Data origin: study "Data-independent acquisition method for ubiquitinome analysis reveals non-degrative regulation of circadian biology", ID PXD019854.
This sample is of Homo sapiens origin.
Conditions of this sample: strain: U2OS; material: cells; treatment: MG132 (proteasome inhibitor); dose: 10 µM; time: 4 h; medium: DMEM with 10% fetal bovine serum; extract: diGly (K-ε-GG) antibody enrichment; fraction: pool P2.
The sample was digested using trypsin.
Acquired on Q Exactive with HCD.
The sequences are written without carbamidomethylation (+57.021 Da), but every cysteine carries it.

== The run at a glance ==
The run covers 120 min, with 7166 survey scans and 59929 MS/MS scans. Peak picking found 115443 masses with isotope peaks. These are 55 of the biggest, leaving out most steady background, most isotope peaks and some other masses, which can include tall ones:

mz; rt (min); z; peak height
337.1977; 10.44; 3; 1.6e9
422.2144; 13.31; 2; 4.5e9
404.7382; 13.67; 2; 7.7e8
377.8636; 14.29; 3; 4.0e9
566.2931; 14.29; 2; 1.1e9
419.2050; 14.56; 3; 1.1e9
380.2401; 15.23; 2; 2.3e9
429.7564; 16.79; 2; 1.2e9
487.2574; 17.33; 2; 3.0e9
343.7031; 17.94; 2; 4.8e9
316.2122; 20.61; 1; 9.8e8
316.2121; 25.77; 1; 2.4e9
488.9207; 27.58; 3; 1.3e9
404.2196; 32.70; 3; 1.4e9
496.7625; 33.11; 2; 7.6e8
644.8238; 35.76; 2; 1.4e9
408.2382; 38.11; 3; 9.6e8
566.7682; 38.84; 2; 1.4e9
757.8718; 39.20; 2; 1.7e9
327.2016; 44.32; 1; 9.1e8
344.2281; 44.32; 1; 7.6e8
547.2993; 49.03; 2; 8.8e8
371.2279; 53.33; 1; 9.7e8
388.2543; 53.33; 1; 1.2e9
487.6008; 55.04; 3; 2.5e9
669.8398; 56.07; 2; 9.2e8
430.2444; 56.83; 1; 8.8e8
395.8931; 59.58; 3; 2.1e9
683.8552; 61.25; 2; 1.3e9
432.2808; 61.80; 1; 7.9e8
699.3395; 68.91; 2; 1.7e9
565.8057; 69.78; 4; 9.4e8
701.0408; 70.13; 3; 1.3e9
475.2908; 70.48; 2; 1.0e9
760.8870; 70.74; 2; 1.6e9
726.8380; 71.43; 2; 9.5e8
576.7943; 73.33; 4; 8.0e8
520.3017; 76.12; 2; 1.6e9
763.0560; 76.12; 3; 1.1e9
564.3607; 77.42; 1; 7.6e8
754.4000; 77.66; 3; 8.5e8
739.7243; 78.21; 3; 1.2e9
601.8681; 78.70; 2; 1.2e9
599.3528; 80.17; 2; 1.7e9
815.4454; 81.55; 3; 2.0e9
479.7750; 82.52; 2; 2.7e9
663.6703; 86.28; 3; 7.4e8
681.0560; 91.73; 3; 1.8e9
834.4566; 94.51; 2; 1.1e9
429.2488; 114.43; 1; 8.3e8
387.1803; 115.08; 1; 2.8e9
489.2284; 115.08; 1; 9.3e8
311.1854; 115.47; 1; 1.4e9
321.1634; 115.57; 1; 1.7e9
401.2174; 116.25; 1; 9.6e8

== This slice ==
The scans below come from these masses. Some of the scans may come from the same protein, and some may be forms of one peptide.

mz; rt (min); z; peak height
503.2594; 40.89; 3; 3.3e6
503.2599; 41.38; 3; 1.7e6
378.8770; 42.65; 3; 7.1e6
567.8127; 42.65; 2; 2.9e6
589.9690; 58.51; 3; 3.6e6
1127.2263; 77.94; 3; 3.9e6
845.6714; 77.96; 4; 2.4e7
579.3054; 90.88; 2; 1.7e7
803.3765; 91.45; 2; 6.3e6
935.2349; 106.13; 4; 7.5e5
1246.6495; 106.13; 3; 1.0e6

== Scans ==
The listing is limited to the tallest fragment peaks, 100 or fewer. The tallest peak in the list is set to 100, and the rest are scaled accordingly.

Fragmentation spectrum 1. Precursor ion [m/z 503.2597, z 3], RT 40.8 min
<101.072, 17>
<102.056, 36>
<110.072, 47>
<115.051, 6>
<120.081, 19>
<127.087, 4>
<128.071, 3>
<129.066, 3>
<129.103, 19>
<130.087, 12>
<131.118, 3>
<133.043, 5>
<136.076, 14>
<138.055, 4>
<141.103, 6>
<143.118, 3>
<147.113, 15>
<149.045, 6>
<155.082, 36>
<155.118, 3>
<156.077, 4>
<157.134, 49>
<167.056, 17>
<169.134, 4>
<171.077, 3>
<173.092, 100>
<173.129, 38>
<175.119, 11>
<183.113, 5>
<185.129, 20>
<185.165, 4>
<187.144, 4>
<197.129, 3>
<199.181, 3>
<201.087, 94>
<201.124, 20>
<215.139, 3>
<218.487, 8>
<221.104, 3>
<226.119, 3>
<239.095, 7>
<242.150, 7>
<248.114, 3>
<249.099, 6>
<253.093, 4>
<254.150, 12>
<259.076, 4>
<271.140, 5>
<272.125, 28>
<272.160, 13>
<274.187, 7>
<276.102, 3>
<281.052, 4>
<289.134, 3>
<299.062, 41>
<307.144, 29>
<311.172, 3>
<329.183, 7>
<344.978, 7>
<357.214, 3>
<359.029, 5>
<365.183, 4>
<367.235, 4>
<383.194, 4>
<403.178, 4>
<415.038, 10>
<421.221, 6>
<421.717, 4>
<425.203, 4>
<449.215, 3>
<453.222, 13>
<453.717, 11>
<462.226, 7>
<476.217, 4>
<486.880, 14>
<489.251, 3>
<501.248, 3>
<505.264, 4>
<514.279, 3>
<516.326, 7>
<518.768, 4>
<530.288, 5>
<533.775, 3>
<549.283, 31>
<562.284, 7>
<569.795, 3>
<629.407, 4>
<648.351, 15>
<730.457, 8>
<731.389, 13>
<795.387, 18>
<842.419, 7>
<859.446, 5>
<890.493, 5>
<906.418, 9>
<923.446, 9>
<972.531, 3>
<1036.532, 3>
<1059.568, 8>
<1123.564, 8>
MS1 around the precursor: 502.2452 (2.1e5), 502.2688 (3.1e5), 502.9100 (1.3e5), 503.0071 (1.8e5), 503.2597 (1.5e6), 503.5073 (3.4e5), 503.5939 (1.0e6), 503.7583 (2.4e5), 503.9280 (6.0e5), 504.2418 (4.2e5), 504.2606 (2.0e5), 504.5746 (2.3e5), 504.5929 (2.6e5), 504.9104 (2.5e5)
Top hit: AEAISLQM[Oxidation]VK[GG]CK (0.99)
Peak labels: 173.092 -> a2 | 201.087 -> b2 | 102.056 -> immonium E | 549.283 -> y3 | 307.144 -> y2 | 272.125 -> b3 | 129.103 -> y1-H2O | 795.387 -> y5 | 101.072 -> immonium Q | 147.113 -> y1 | 648.351 -> y4 | 731.389 -> y5-CH4SO | 272.160 -> internal AIS | 254.150 -> internal AIS-H2O | 130.087 -> y1-NH3 | 453.717 -> y6-NH3++ | 923.446 -> y6 | 906.418 -> y6-NH3 | 1059.568 -> y8-CH4SO | 1123.564 -> y8 | 329.183 -> internal SLQ | 562.284 -> y8++ | 462.226 -> y6++ | 133.043 -> immonium C(cam) | 530.288 -> y8-CH4SO++ | 859.446 -> y6-CH4SO | 476.217 -> internal SLQM[Oxidation] | 518.768 -> y7++ | 311.172 -> internal SLQ-H2O | 289.134 -> y2-H2O | 1036.532 -> y7 | 972.531 -> y7-CH4SO | 489.251 -> internal M[Oxidation]VK[GG]

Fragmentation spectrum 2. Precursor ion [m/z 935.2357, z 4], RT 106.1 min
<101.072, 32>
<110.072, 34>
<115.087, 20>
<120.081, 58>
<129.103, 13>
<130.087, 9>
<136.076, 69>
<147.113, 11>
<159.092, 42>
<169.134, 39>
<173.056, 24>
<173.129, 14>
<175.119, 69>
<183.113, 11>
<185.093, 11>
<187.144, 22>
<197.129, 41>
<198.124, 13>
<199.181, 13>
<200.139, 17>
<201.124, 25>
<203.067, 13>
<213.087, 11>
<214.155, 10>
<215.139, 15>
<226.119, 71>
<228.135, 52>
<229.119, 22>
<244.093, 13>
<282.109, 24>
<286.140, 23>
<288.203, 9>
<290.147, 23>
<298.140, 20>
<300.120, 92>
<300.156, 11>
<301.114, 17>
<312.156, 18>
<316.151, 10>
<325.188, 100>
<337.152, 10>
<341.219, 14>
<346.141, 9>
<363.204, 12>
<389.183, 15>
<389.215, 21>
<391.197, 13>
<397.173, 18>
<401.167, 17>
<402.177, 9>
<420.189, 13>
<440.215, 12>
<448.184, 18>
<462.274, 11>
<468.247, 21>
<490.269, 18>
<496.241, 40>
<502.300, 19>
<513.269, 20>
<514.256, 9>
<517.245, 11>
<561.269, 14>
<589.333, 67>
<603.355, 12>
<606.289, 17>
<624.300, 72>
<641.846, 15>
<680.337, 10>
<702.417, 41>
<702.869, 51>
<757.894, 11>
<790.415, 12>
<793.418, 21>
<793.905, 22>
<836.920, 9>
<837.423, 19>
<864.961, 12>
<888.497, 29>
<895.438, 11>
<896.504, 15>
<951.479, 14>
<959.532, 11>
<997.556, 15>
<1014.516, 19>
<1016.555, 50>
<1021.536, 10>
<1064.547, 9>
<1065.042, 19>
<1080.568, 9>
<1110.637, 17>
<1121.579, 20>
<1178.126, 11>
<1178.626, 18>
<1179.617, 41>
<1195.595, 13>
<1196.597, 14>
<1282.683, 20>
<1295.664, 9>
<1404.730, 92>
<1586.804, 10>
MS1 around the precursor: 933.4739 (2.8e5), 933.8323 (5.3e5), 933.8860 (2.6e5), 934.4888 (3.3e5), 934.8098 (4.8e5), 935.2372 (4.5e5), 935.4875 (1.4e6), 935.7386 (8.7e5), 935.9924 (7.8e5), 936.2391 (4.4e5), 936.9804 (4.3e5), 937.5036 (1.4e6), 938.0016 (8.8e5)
Top hit: GGLYVLGHVTLGDLDSLPSDPVQPQYGAWLSLVDR (0.99)
Peak labels: 325.188 -> internal PVQ | 1404.730 -> y12 | 300.120 -> internal PSD | 624.300 -> internal PSDPVQ | 175.119 -> y1 | 136.076 -> immonium Y | 589.333 -> y5 | 228.135 -> b3 | 702.869 -> y12++ | 1016.555 -> y9 | 159.092 -> immonium W | 1179.617 -> y10 | 702.417 -> y6 | 496.241 -> internal PSDPV | 110.072 -> immonium H | 101.072 -> immonium Q | 888.497 -> y7 | 282.109 -> internal PSD-H2O | 290.147 -> y2 | 286.140 -> internal LGD | 389.215 -> y3 | 1282.683 -> b13 | 298.140 -> internal LDS-H2O | 1014.516 -> y18++ | 502.300 -> y4 | 312.156 -> internal DPV | 490.269 -> b5 | 397.173 -> internal PSDP | 401.167 -> internal GDLD | 1110.637 -> b11 | 200.139 -> a3 | 389.183 -> internal PQY | 997.556 -> b10 | 641.846 -> b13++ | 896.504 -> b9 | 420.189 -> internal QYGA | 391.197 -> b4 | 790.415 -> b16-H2O++ | 864.961 -> y15++ | 603.355 -> b6 | 363.204 -> a4 | 440.215 -> internal DPVQ | 757.894 -> y13-H2O++ | 462.274 -> a5 | 517.245 -> internal QPQY | 959.532 -> y8 | 316.151 -> internal LDS
Probably mixed in: DGAGFLINLIDSPGHVDFSSEVTAALR [z=3] - 173.056 -> b2 | 244.093 -> b3 | 288.203 -> y2 | 301.114 -> b4 | 448.184 -> b5 | 561.269 -> b6 | 1080.568 -> y10 | 1195.595 -> y11

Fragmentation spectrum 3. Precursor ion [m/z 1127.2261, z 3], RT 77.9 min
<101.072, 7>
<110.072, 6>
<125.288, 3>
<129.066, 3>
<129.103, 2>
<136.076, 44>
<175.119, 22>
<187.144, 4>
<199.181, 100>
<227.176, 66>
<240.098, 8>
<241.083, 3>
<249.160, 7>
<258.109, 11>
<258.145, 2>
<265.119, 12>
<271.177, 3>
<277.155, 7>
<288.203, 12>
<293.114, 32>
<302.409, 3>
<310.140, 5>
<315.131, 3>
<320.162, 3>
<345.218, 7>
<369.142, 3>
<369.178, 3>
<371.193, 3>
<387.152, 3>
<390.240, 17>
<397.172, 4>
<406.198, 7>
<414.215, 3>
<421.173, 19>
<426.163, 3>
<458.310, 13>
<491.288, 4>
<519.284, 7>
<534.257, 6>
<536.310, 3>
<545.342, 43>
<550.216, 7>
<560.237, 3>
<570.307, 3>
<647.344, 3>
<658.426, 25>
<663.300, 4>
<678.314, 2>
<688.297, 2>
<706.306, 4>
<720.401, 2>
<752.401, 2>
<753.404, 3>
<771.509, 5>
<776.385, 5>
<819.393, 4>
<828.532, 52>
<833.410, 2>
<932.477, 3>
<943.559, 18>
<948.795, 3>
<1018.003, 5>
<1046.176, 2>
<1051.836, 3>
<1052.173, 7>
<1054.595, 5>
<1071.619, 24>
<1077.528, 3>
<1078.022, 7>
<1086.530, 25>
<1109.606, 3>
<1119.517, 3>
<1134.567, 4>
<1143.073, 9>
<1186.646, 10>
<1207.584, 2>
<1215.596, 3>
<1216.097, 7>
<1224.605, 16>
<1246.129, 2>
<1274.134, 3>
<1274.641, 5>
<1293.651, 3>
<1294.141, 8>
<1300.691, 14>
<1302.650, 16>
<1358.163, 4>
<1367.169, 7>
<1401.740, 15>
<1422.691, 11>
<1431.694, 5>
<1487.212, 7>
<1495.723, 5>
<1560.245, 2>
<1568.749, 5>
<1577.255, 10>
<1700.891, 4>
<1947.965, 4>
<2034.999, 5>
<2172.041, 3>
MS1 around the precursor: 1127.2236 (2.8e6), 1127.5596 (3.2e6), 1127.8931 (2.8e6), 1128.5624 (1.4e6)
Top hit: IIYEQEGVYIHSSCGK[GG]TNDQDGLISGILR (0.99)
Peak labels: 199.181 -> a2 | 227.176 -> b2 | 828.532 -> y8 | 136.076 -> immonium Y | 545.342 -> y5 | 293.114 -> internal YE | 658.426 -> y6 | 1086.530 -> y19++ | 1071.619 -> y10 | 175.119 -> y1 | 421.173 -> internal YEQ | 943.559 -> y9 | 390.240 -> b3 | 1302.650 -> y23++ | 1224.605 -> y21++ | 1401.740 -> y13 | 1300.691 -> y12 | 458.310 -> y4 | 265.119 -> internal YE-CO | 288.203 -> y2 | 258.109 -> internal EQ | 1422.691 -> y25-NH3++ | 1577.255 -> y27++ | 1186.646 -> y11 | 1143.073 -> y20++ | 240.098 -> internal EQ-H2O | 1294.141 -> y23-NH3++ | 1367.169 -> y24++ | 519.284 -> b4 | 406.198 -> internal IYE | 1216.097 -> y21-NH3++ | 1487.212 -> y26-NH3++ | 1052.173 -> y27+++ M+1 | 249.160 -> internal IY-CO | 101.072 -> immonium Q | 550.216 -> internal YEQE | 277.155 -> internal IY | 1078.022 -> y19-NH3++ | 110.072 -> immonium H | 534.257 -> internal IYEQ | 1568.749 -> y27-NH3++ | 776.385 -> b6 | 1495.723 -> y26++ | 1018.003 -> y18++ | 1274.641 -> y22++ M+1 | 1054.595 -> y10-NH3 | 2034.999 -> y18 | 771.509 -> y7 | 1358.163 -> y24-H2O++ | 1134.567 -> y20-NH3++ | 1947.965 -> y17 | 491.288 -> a4 | 1700.891 -> y15 | 1215.596 -> y21-H2O++ | 315.131 -> internal QEG | 1077.528 -> b9-H2O | 932.477 -> b8 | 2172.041 -> y19 | 1293.651 -> y23-H2O++ | 536.310 -> y10++ | 1274.134 -> y22++ | 387.152 -> internal EQE | 271.177 -> y2-NH3 | 369.142 -> internal EQE-H2O | 414.215 -> internal YIH | 320.162 -> internal GVY | 1051.836 -> y27+++ | 647.344 -> b5 | 833.410 -> b7 | 258.145 -> internal ISG

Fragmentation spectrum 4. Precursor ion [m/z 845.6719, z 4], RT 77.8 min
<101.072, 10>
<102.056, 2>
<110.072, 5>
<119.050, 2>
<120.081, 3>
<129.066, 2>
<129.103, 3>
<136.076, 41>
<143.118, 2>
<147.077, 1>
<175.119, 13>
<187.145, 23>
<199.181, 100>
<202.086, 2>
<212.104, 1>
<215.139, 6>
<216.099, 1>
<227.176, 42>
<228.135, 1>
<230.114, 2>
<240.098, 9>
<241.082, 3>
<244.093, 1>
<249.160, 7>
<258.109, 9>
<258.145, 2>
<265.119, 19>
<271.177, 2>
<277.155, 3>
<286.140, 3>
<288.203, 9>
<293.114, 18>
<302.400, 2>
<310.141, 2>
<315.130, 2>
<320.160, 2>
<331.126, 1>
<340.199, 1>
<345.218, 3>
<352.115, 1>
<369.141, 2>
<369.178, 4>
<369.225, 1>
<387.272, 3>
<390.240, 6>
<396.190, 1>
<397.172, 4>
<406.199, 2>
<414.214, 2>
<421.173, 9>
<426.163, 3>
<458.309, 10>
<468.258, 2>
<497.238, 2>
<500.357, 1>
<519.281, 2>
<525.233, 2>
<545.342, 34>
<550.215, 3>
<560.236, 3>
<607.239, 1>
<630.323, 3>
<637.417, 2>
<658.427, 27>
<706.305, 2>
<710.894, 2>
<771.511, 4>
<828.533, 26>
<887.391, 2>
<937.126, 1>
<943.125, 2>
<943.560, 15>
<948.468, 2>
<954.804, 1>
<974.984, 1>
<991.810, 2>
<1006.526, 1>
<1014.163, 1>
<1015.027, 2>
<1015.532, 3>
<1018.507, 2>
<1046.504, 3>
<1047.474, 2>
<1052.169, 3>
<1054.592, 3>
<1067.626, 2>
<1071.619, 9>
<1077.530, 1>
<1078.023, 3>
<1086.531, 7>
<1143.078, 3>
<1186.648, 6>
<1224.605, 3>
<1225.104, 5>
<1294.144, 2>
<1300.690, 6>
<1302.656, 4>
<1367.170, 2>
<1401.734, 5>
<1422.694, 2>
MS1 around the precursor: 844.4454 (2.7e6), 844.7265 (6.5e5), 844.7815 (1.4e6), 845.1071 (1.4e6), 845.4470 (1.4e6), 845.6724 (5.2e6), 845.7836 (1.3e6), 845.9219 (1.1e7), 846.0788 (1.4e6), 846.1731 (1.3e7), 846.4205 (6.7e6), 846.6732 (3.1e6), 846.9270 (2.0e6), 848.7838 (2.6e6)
Same neutral mass as scan 3, in a different charge state and at about the same time. The peaks in common include scan 3's y11, y12, y13, y19++, y20++, y21++, y23++ and y24++.
Top hit: IIYEQEGVYIHSSCGK[GG]TNDQDGLISGILR (0.99)
Peak labels: 199.181 -> a2 | 227.176 -> b2 | 136.076 -> immonium Y | 545.342 -> y5 | 658.427 -> y6 | 828.533 -> y8 | 265.119 -> internal YE-CO | 293.114 -> internal YE | 943.560 -> y9 | 175.119 -> y1 | 101.072 -> immonium Q | 458.309 -> y4 | 258.109 -> internal EQ | 1071.619 -> y10 | 421.173 -> internal YEQ | 240.098 -> internal EQ-H2O | 288.203 -> y2 | 249.160 -> internal IY-CO | 1086.531 -> y19++ | 1186.648 -> y11 | 390.240 -> b3 | 1300.690 -> y12 | 110.072 -> immonium H | 1225.104 -> y21++ M+1 | 1401.734 -> y13 | 771.511 -> y7 | 1302.656 -> y23++ | 550.215 -> internal YEQE | 277.155 -> internal IY | 286.140 -> internal EGV | 1224.605 -> y21++ | 1054.592 -> y10-NH3 | 1078.023 -> y19-NH3++ | 1143.078 -> y20++ | 320.160 -> internal GVY | 519.281 -> b4 | 315.130 -> internal QEG | 1367.170 -> y24++ | 406.199 -> internal IYE | 271.177 -> y2-NH3 | 258.145 -> internal ISG | 102.056 -> immonium E | 1422.694 -> y25-NH3++ | 1294.144 -> y23-NH3++ | 414.214 -> internal YIH | 230.114 -> internal EQ-CO | 216.099 -> internal TN | 244.093 -> internal DQ | 1077.530 -> b9-H2O | 331.126 -> internal TND

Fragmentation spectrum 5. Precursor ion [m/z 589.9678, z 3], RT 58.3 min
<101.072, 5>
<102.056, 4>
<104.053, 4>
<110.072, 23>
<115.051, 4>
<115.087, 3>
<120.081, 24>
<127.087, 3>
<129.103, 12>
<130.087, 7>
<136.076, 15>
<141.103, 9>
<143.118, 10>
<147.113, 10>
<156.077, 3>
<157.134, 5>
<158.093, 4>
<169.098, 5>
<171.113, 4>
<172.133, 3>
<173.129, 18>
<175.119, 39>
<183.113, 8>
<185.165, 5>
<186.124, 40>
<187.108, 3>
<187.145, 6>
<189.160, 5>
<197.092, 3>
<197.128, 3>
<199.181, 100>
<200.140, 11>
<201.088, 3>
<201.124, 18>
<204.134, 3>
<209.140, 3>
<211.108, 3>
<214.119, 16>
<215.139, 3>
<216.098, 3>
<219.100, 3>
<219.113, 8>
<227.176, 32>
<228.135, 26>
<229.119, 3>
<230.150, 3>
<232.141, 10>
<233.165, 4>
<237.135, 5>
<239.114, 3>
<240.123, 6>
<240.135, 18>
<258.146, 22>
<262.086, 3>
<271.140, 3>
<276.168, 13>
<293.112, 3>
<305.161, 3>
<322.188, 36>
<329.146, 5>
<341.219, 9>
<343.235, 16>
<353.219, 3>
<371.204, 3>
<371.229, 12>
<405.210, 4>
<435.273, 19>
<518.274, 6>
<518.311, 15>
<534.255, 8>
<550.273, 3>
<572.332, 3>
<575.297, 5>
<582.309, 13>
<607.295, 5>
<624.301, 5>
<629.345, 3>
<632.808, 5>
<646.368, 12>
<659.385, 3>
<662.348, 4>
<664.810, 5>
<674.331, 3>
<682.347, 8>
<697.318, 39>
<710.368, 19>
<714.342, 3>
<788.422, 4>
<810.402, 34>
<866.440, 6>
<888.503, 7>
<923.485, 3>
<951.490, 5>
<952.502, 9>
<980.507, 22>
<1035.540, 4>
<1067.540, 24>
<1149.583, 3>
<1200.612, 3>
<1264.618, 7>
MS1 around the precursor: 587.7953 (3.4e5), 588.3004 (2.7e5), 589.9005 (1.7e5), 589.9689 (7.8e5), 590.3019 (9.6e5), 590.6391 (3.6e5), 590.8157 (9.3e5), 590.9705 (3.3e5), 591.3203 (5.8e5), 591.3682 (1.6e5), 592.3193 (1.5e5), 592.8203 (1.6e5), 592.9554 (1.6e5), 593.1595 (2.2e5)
Top hit: ILNVDNM[Oxidation]K[GG]QM[Oxidation]IFR (0.99)
Peak labels: 199.181 -> a2 | 175.119 -> y1 | 322.188 -> y2 | 227.176 -> b2 | 120.081 -> immonium F | 435.273 -> y3 | 710.368 -> y5 | 518.311 -> y4-CH4SO | 582.309 -> y4 | 646.368 -> y5-CH4SO | 341.219 -> b3 | 952.502 -> y6 | 682.347 -> y10-CH4SO++ | 888.503 -> y6-CH4SO | 1264.618 -> y9-CH4SO | 518.274 -> y7-CH4SO++ | 632.808 -> y9-CH4SO++ | 664.810 -> y9++ | 329.146 -> internal NVD | 101.072 -> immonium Q | 575.297 -> y8-CH4SO++ | 607.295 -> y8++ | 104.053 -> immonium M | 158.093 -> y1-NH3 | 1035.540 -> y7-CH4SO | 714.342 -> y10++ | 1149.583 -> y8-CH4SO | 550.273 -> y7++ | 305.161 -> y2-NH3
Probably mixed in: ISGLIYEETR [z=2] - 201.124 -> b2 | 258.146 -> b3 | 276.168 -> y2 | 371.229 -> b4 | 405.210 -> y3 | 534.255 -> y4 | 697.318 -> y5 | 810.402 -> y6 | 923.485 -> y7 | 980.507 -> y8 | 1067.540 -> y9

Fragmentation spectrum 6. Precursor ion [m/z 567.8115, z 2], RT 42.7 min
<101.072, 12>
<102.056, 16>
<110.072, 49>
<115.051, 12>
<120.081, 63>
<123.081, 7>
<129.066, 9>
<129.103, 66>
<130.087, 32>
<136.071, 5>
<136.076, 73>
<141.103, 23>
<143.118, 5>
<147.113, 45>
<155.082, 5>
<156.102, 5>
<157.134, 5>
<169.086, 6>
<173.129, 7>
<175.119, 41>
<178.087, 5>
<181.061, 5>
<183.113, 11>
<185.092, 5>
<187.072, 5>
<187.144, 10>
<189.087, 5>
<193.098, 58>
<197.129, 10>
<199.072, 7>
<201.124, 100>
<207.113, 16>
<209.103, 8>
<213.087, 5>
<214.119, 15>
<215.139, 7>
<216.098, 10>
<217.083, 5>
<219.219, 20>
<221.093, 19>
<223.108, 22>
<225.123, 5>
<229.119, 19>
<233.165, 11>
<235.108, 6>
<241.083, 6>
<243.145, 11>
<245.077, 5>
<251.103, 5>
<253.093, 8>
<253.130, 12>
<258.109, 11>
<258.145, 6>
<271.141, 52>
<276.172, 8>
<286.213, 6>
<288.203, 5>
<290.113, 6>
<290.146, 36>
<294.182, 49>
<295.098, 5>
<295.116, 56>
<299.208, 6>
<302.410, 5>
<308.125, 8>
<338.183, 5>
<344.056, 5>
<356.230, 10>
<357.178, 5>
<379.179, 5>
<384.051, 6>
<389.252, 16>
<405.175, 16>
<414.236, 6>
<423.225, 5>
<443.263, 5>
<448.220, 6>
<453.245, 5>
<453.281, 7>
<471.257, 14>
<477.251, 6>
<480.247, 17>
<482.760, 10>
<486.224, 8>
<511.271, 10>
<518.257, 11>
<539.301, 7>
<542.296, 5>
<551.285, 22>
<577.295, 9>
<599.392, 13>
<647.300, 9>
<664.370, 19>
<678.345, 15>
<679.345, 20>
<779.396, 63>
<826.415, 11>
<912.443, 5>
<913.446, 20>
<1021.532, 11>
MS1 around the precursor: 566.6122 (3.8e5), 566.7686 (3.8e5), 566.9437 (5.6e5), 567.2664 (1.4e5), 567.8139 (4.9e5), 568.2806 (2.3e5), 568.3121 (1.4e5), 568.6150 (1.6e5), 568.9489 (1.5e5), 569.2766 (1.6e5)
Top hit: LK[GG]DIAGEFK (0.99)
Peak labels: 129.103 -> y1-H2O | 779.396 -> y7 | 120.081 -> immonium F | 294.182 -> y2 | 147.113 -> y1 | 130.087 -> y1-NH3 | 551.285 -> y5 | 664.370 -> y6 | 480.247 -> y4 | 102.056 -> immonium E | 405.175 -> internal AGEF | 471.257 -> b3 | 258.109 -> internal AGE | 1021.532 -> y8 | 356.230 -> b2 | 511.271 -> y8++ | 276.172 -> y2-H2O | 357.178 -> internal DIAG | 542.296 -> internal K[GG]DIA | 453.245 -> b3-H2O | 423.225 -> y3 | 443.263 -> a3
Probably mixed in: GYSFTTTAER [z=2] - 175.119 -> y1 | 221.093 -> b2 | 308.125 -> b3 | 577.295 -> y5 | 678.345 -> y6 | 912.443 -> y8

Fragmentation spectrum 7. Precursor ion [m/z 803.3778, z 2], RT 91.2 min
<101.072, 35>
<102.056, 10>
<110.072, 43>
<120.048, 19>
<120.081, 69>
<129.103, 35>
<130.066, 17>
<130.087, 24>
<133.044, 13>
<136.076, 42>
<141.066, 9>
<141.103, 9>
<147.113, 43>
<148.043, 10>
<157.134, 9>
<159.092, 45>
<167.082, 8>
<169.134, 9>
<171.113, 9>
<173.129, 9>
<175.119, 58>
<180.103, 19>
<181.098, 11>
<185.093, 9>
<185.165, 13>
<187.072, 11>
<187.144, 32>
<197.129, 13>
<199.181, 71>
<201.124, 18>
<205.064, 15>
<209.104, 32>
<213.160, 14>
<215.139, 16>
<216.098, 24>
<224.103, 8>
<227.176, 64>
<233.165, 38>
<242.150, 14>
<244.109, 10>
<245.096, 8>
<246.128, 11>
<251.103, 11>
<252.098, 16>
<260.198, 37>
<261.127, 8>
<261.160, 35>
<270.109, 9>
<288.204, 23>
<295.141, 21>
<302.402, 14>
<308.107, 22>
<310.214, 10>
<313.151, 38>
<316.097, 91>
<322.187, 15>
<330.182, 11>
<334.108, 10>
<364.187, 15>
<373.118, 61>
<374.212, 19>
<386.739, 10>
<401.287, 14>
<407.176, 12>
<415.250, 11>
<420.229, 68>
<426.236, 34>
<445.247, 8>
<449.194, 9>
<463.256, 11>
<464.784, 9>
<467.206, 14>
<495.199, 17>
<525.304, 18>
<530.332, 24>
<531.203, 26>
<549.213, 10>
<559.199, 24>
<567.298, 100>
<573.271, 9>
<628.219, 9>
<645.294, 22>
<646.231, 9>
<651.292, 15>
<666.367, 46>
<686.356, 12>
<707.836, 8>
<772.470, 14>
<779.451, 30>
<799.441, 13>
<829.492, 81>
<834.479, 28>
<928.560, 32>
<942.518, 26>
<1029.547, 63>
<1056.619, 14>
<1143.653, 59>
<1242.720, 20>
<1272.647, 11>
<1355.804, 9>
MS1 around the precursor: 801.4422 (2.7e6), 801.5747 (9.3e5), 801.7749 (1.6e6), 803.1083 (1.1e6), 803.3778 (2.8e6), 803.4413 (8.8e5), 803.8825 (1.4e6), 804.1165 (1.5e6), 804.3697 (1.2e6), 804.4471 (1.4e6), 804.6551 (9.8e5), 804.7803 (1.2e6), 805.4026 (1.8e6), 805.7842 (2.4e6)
Top hit: EGM[Oxidation]GWSYLVFCLK (0.99)
Peak labels: 567.298 -> y4 | 316.097 -> b3-H2O | 120.081 -> immonium F | 420.229 -> y3 | 1029.547 -> y8 | 373.118 -> b4-H2O | 666.367 -> y5 | 159.092 -> immonium W | 147.113 -> y1 | 136.076 -> immonium Y | 260.198 -> y2 | 129.103 -> y1-H2O | 779.451 -> y6 | 942.518 -> y7 | 559.199 -> b5-H2O | 130.087 -> y1-NH3 | 364.187 -> internal SYL | 133.044 -> immonium C(cam) | 407.176 -> internal VFC | 187.072 -> b2 | 463.256 -> internal SYLV | 1272.647 -> y10 | 102.056 -> a1 | 334.108 -> b3 | 270.109 -> b3-CH4SO | 646.231 -> b6-H2O

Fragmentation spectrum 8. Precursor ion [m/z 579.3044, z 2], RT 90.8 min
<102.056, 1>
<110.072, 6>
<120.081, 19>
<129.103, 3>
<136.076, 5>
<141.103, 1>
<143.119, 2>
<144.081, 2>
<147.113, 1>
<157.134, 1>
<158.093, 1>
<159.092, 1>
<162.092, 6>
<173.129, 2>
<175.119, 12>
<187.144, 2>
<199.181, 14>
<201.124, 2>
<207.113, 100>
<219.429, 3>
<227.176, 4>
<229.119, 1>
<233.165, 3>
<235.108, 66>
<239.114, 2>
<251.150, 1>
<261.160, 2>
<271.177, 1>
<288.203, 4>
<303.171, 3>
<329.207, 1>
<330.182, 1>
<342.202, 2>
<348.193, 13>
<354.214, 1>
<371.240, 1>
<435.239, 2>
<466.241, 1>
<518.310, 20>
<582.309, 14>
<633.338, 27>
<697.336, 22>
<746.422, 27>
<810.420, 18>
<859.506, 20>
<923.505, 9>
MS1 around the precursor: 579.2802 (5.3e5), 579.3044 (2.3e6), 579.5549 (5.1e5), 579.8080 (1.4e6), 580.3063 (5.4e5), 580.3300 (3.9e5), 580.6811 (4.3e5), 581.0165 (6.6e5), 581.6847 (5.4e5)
Top hit: SFILDFM[Oxidation]LR (0.85); alternatively SFLLDFM[Oxidation]LR (0.10)
The I/L forms fit the peaks equally well.
Peak labels for the leading candidate: 207.113 -> a2 | 235.108 -> b2 | 633.338 -> y5-CH4SO | 746.422 -> y6-CH4SO | 697.336 -> y5 | 859.506 -> y7-CH4SO | 518.310 -> y4-CH4SO | 120.081 -> immonium F | 810.420 -> y6 | 199.181 -> internal IL-CO | 582.309 -> y4 | 348.193 -> b3 | 175.119 -> y1 | 923.505 -> y7 | 227.176 -> internal IL | 288.203 -> y2 | 233.165 -> internal FI-CO | 342.202 -> internal ILD | 435.239 -> y3 | 261.160 -> internal FI | 201.124 -> internal LD-CO | 271.177 -> y2-NH3 | 158.093 -> y1-NH3 | 229.119 -> internal LD | 330.182 -> b3-H2O | 371.240 -> y3-CH4SO

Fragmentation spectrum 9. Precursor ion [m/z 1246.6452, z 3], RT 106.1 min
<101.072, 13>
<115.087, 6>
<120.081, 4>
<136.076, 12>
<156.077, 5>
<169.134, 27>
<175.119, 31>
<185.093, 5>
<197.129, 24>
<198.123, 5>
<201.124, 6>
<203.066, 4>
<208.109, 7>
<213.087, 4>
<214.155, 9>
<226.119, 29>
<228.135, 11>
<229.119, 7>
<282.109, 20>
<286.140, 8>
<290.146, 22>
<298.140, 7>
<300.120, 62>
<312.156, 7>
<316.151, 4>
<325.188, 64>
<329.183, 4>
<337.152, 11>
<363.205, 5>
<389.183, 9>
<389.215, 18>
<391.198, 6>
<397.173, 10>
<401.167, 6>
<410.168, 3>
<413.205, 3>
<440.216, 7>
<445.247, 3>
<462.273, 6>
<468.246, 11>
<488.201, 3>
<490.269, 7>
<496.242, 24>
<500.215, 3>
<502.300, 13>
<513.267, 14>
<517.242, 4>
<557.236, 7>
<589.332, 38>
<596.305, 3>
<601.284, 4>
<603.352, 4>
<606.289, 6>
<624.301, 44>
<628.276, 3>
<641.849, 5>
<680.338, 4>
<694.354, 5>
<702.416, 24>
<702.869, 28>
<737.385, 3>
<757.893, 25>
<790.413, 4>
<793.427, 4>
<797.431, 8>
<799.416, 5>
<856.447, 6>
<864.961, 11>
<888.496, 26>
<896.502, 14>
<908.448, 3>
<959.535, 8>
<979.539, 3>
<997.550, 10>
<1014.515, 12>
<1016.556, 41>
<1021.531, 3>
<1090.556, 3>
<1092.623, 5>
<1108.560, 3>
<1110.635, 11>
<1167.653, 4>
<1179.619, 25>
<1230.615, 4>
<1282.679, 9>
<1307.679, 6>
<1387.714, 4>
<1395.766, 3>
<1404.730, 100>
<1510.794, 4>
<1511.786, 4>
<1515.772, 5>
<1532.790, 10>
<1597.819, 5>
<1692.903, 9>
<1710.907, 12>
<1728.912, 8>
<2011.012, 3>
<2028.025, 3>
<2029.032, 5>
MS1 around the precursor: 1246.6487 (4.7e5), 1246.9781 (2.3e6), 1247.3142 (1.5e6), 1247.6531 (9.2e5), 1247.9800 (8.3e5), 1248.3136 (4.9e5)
The same neutral mass as scan 2, in a different charge state and at about the same time. Shared peaks include scan 2's y7, y8, y9, y10, y12, y12++, y15++ and y18++.
Top hit: GGLYVLGHVTLGDLDSLPSDPVQPQYGAWLSLVDR (0.99)
Peak labels: 1404.730 -> y12 | 325.188 -> internal PVQ | 300.120 -> internal PSD | 624.301 -> internal PSDPVQ | 1016.556 -> y9 | 589.332 -> y5 | 175.119 -> y1 | 226.119 -> internal QP | 702.869 -> y12++ | 169.134 -> internal PV-CO | 888.496 -> y7 | 757.893 -> y13-H2O++ | 1179.619 -> y10 | 702.416 -> y6 | 197.129 -> internal PV | 496.242 -> internal PSDPV | 290.146 -> y2 | 282.109 -> internal PSD-H2O | 389.215 -> y3 | 896.502 -> b9 | 101.072 -> immonium Q | 502.300 -> y4 | 136.076 -> immonium Y | 1014.515 -> y18++ | 1710.907 -> b17 | 864.961 -> y15++ | 1110.635 -> b11 | 228.135 -> b3 | 1532.790 -> y13 | 397.173 -> internal PSDP | 997.550 -> b10 | 389.183 -> internal PQY | 1692.903 -> b17-H2O | 1282.679 -> b13 | 959.535 -> y8 | 1728.912 -> y15 | 797.431 -> b8 | 286.140 -> internal LGD | 229.119 -> internal DL | 312.156 -> internal DPV | 298.140 -> internal LDS-H2O | 490.269 -> b5 | 440.216 -> internal DPVQ | 462.273 -> a5 | 401.167 -> internal GDLD | 1307.679 -> y11 | 391.198 -> b4 | 856.447 -> y15-NH3++ | 201.124 -> internal VT | 641.849 -> b13++ | 694.354 -> y12-NH3++ | 1092.623 -> b11-H2O | 2029.032 -> y18 M+1 | 363.205 -> a4 | 1597.819 -> b16 | 185.093 -> internal PS | 198.123 -> internal QP-CO | 1515.772 -> y13-NH3 | 799.416 -> b16++ | 517.242 -> internal QPQY | 1167.653 -> b12 | 213.087 -> internal DP | 790.413 -> b16-H2O++ | 316.151 -> internal LDS | 203.066 -> internal DS | 603.352 -> b6 | 1511.786 -> b15 M+1 | 1510.794 -> b15 | 1387.714 -> y12-NH3 | 1395.766 -> b14 | 2011.012 -> y18-NH3 | 979.539 -> b10-H2O | 2028.025 -> y18 | 413.205 -> internal DSLP

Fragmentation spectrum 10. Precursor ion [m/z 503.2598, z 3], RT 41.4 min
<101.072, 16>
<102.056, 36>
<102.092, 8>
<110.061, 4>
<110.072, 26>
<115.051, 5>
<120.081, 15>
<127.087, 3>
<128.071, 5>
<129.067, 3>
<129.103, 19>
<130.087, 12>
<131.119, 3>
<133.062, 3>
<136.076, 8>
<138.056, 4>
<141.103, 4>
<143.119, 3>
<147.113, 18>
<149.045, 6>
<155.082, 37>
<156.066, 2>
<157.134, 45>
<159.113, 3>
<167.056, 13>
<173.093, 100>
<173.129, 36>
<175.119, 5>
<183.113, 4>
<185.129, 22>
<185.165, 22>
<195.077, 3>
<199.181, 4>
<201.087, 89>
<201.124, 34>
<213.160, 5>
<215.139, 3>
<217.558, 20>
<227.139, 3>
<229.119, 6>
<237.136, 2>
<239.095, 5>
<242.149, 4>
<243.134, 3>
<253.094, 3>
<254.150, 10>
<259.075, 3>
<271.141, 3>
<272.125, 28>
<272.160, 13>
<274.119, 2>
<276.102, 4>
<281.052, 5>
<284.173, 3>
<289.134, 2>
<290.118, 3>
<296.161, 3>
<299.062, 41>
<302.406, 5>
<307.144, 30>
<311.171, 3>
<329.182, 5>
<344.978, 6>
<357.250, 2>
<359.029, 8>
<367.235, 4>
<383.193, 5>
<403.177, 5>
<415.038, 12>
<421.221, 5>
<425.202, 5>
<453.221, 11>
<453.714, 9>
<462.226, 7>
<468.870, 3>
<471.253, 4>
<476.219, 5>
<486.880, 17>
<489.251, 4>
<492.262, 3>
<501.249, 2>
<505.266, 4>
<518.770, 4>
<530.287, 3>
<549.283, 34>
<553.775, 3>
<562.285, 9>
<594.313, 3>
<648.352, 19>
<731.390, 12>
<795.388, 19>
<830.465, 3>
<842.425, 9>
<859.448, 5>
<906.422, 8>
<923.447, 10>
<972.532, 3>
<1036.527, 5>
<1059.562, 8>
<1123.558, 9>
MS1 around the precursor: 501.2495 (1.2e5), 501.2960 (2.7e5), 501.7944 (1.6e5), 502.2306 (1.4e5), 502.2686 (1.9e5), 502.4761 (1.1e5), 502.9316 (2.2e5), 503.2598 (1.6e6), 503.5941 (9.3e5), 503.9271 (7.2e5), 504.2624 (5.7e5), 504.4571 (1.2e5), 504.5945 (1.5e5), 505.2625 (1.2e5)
The same precursor as scan 1. Recurring here: scan 1's y4, y5, y6, y6++, y7, y7++, y8 and y8++.
Top hit: AEAISLQM[Oxidation]VK[GG]CK (0.99)
Peak labels: 173.093 -> a2 | 201.087 -> b2 | 102.056 -> immonium E | 549.283 -> y3 | 307.144 -> y2 | 272.125 -> b3 | 795.388 -> y5 | 129.103 -> y1-H2O | 648.352 -> y4 | 147.113 -> y1 | 101.072 -> immonium Q | 272.160 -> internal AIS | 130.087 -> y1-NH3 | 731.390 -> y5-CH4SO | 923.447 -> y6 | 254.150 -> internal AIS-H2O | 562.285 -> y8++ | 1123.558 -> y8 | 453.714 -> y6-NH3++ | 1059.562 -> y8-CH4SO | 906.422 -> y6-NH3 | 462.226 -> y6++ | 859.448 -> y6-CH4SO | 1036.527 -> y7 | 329.182 -> internal SLQ | 476.219 -> internal SLQM[Oxidation] | 518.770 -> y7++ | 489.251 -> internal M[Oxidation]VK[GG] | 290.118 -> y2-NH3 | 972.532 -> y7-CH4SO | 530.287 -> y8-CH4SO++ | 311.171 -> internal SLQ-H2O | 553.775 -> y8-NH3++ | 289.134 -> y2-H2O

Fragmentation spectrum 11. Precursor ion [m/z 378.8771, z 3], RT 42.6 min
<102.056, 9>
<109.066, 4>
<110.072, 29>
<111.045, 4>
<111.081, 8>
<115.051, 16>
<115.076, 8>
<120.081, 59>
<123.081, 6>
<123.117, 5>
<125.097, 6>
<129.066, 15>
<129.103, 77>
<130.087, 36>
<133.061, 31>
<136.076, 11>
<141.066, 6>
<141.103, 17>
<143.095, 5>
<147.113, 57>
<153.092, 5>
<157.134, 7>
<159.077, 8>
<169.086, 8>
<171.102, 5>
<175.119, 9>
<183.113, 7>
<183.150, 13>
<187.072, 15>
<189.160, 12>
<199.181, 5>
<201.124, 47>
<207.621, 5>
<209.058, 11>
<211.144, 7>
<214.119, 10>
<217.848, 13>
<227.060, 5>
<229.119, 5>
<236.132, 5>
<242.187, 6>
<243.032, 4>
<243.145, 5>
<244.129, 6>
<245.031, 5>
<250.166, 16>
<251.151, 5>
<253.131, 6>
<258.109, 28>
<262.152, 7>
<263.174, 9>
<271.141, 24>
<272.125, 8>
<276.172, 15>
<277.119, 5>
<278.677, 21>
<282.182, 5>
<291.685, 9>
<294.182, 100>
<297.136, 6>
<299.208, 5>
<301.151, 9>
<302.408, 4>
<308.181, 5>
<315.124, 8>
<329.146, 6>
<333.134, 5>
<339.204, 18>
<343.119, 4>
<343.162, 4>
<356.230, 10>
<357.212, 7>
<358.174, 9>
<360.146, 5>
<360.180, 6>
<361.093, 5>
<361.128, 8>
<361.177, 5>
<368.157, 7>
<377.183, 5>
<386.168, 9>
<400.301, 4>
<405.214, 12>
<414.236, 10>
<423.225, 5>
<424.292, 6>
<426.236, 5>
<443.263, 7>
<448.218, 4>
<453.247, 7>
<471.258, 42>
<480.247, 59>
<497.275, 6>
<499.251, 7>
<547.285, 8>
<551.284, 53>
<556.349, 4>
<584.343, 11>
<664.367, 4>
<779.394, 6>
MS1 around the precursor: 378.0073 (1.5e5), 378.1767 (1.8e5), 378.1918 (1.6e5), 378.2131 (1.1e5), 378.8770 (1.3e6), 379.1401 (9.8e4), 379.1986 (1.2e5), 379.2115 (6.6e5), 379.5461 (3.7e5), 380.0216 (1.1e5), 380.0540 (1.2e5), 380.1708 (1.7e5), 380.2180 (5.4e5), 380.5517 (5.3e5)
Same neutral mass as scan 6, in a different charge state and at about the same time. Recurring here: that scan's b3, y1, y2, y3, y4, y5, y6 and y7.
Top hit: LK[GG]DIAGEFK (0.99)
Peak labels: 294.182 -> y2 | 129.103 -> y1-H2O | 480.247 -> y4 | 120.081 -> immonium F | 147.113 -> y1 | 551.284 -> y5 | 471.258 -> b3 | 130.087 -> y1-NH3 | 258.109 -> internal AGE | 339.204 -> b2-NH3 | 276.172 -> y2-H2O | 405.214 -> y3-H2O | 584.343 -> b4 | 356.230 -> b2 | 102.056 -> immonium E | 453.247 -> b3-H2O | 443.263 -> a3 | 779.394 -> y7 | 236.132 -> b3++ | 423.225 -> y3 | 556.349 -> a4 | 664.367 -> y6

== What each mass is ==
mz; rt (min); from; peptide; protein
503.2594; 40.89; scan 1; AEAISLQM[Oxidation]VK[GG]CK; TBC1D15
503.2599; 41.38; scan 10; AEAISLQM[Oxidation]VK[GG]CK; TBC1D15
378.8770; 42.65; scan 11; LK[GG]DIAGEFK; ATL3
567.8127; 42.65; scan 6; LK[GG]DIAGEFK; ATL3
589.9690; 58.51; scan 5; ILNVDNM[Oxidation]K[GG]QM[Oxidation]IFR; TBC1D15
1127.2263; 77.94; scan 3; IIYEQEGVYIHSSCGK[GG]TNDQDGLISGILR; TBC1D15
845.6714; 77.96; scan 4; IIYEQEGVYIHSSCGK[GG]TNDQDGLISGILR; TBC1D15
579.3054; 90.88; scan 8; SFILDFM[Oxidation]LR; ATL3 (or a close relative)
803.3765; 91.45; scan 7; EGM[Oxidation]GWSYLVFCLK; TBC1D15
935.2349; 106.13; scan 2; GGLYVLGHVTLGDLDSLPSDPVQPQYGAWLSLVDR; SLC12A9
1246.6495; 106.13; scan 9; GGLYVLGHVTLGDLDSLPSDPVQPQYGAWLSLVDR; SLC12A9

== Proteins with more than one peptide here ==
- Scans 1, 3, 4, 5, 7 and 10: 4 peptides of TBC1 domain family member 15 (TBC1D15, Q8TC07). These scans cover residues 11-39, 143-155, 332-344 and 607-618 of its 691 residues.
- Scans 6, 8 and 11: 2 peptides of Atlastin-3 (ATL3, Q6DD88). These scans cover residues 74-82 and 282-290 of its 541 residues. 1 of the peptides could also come from a close relative.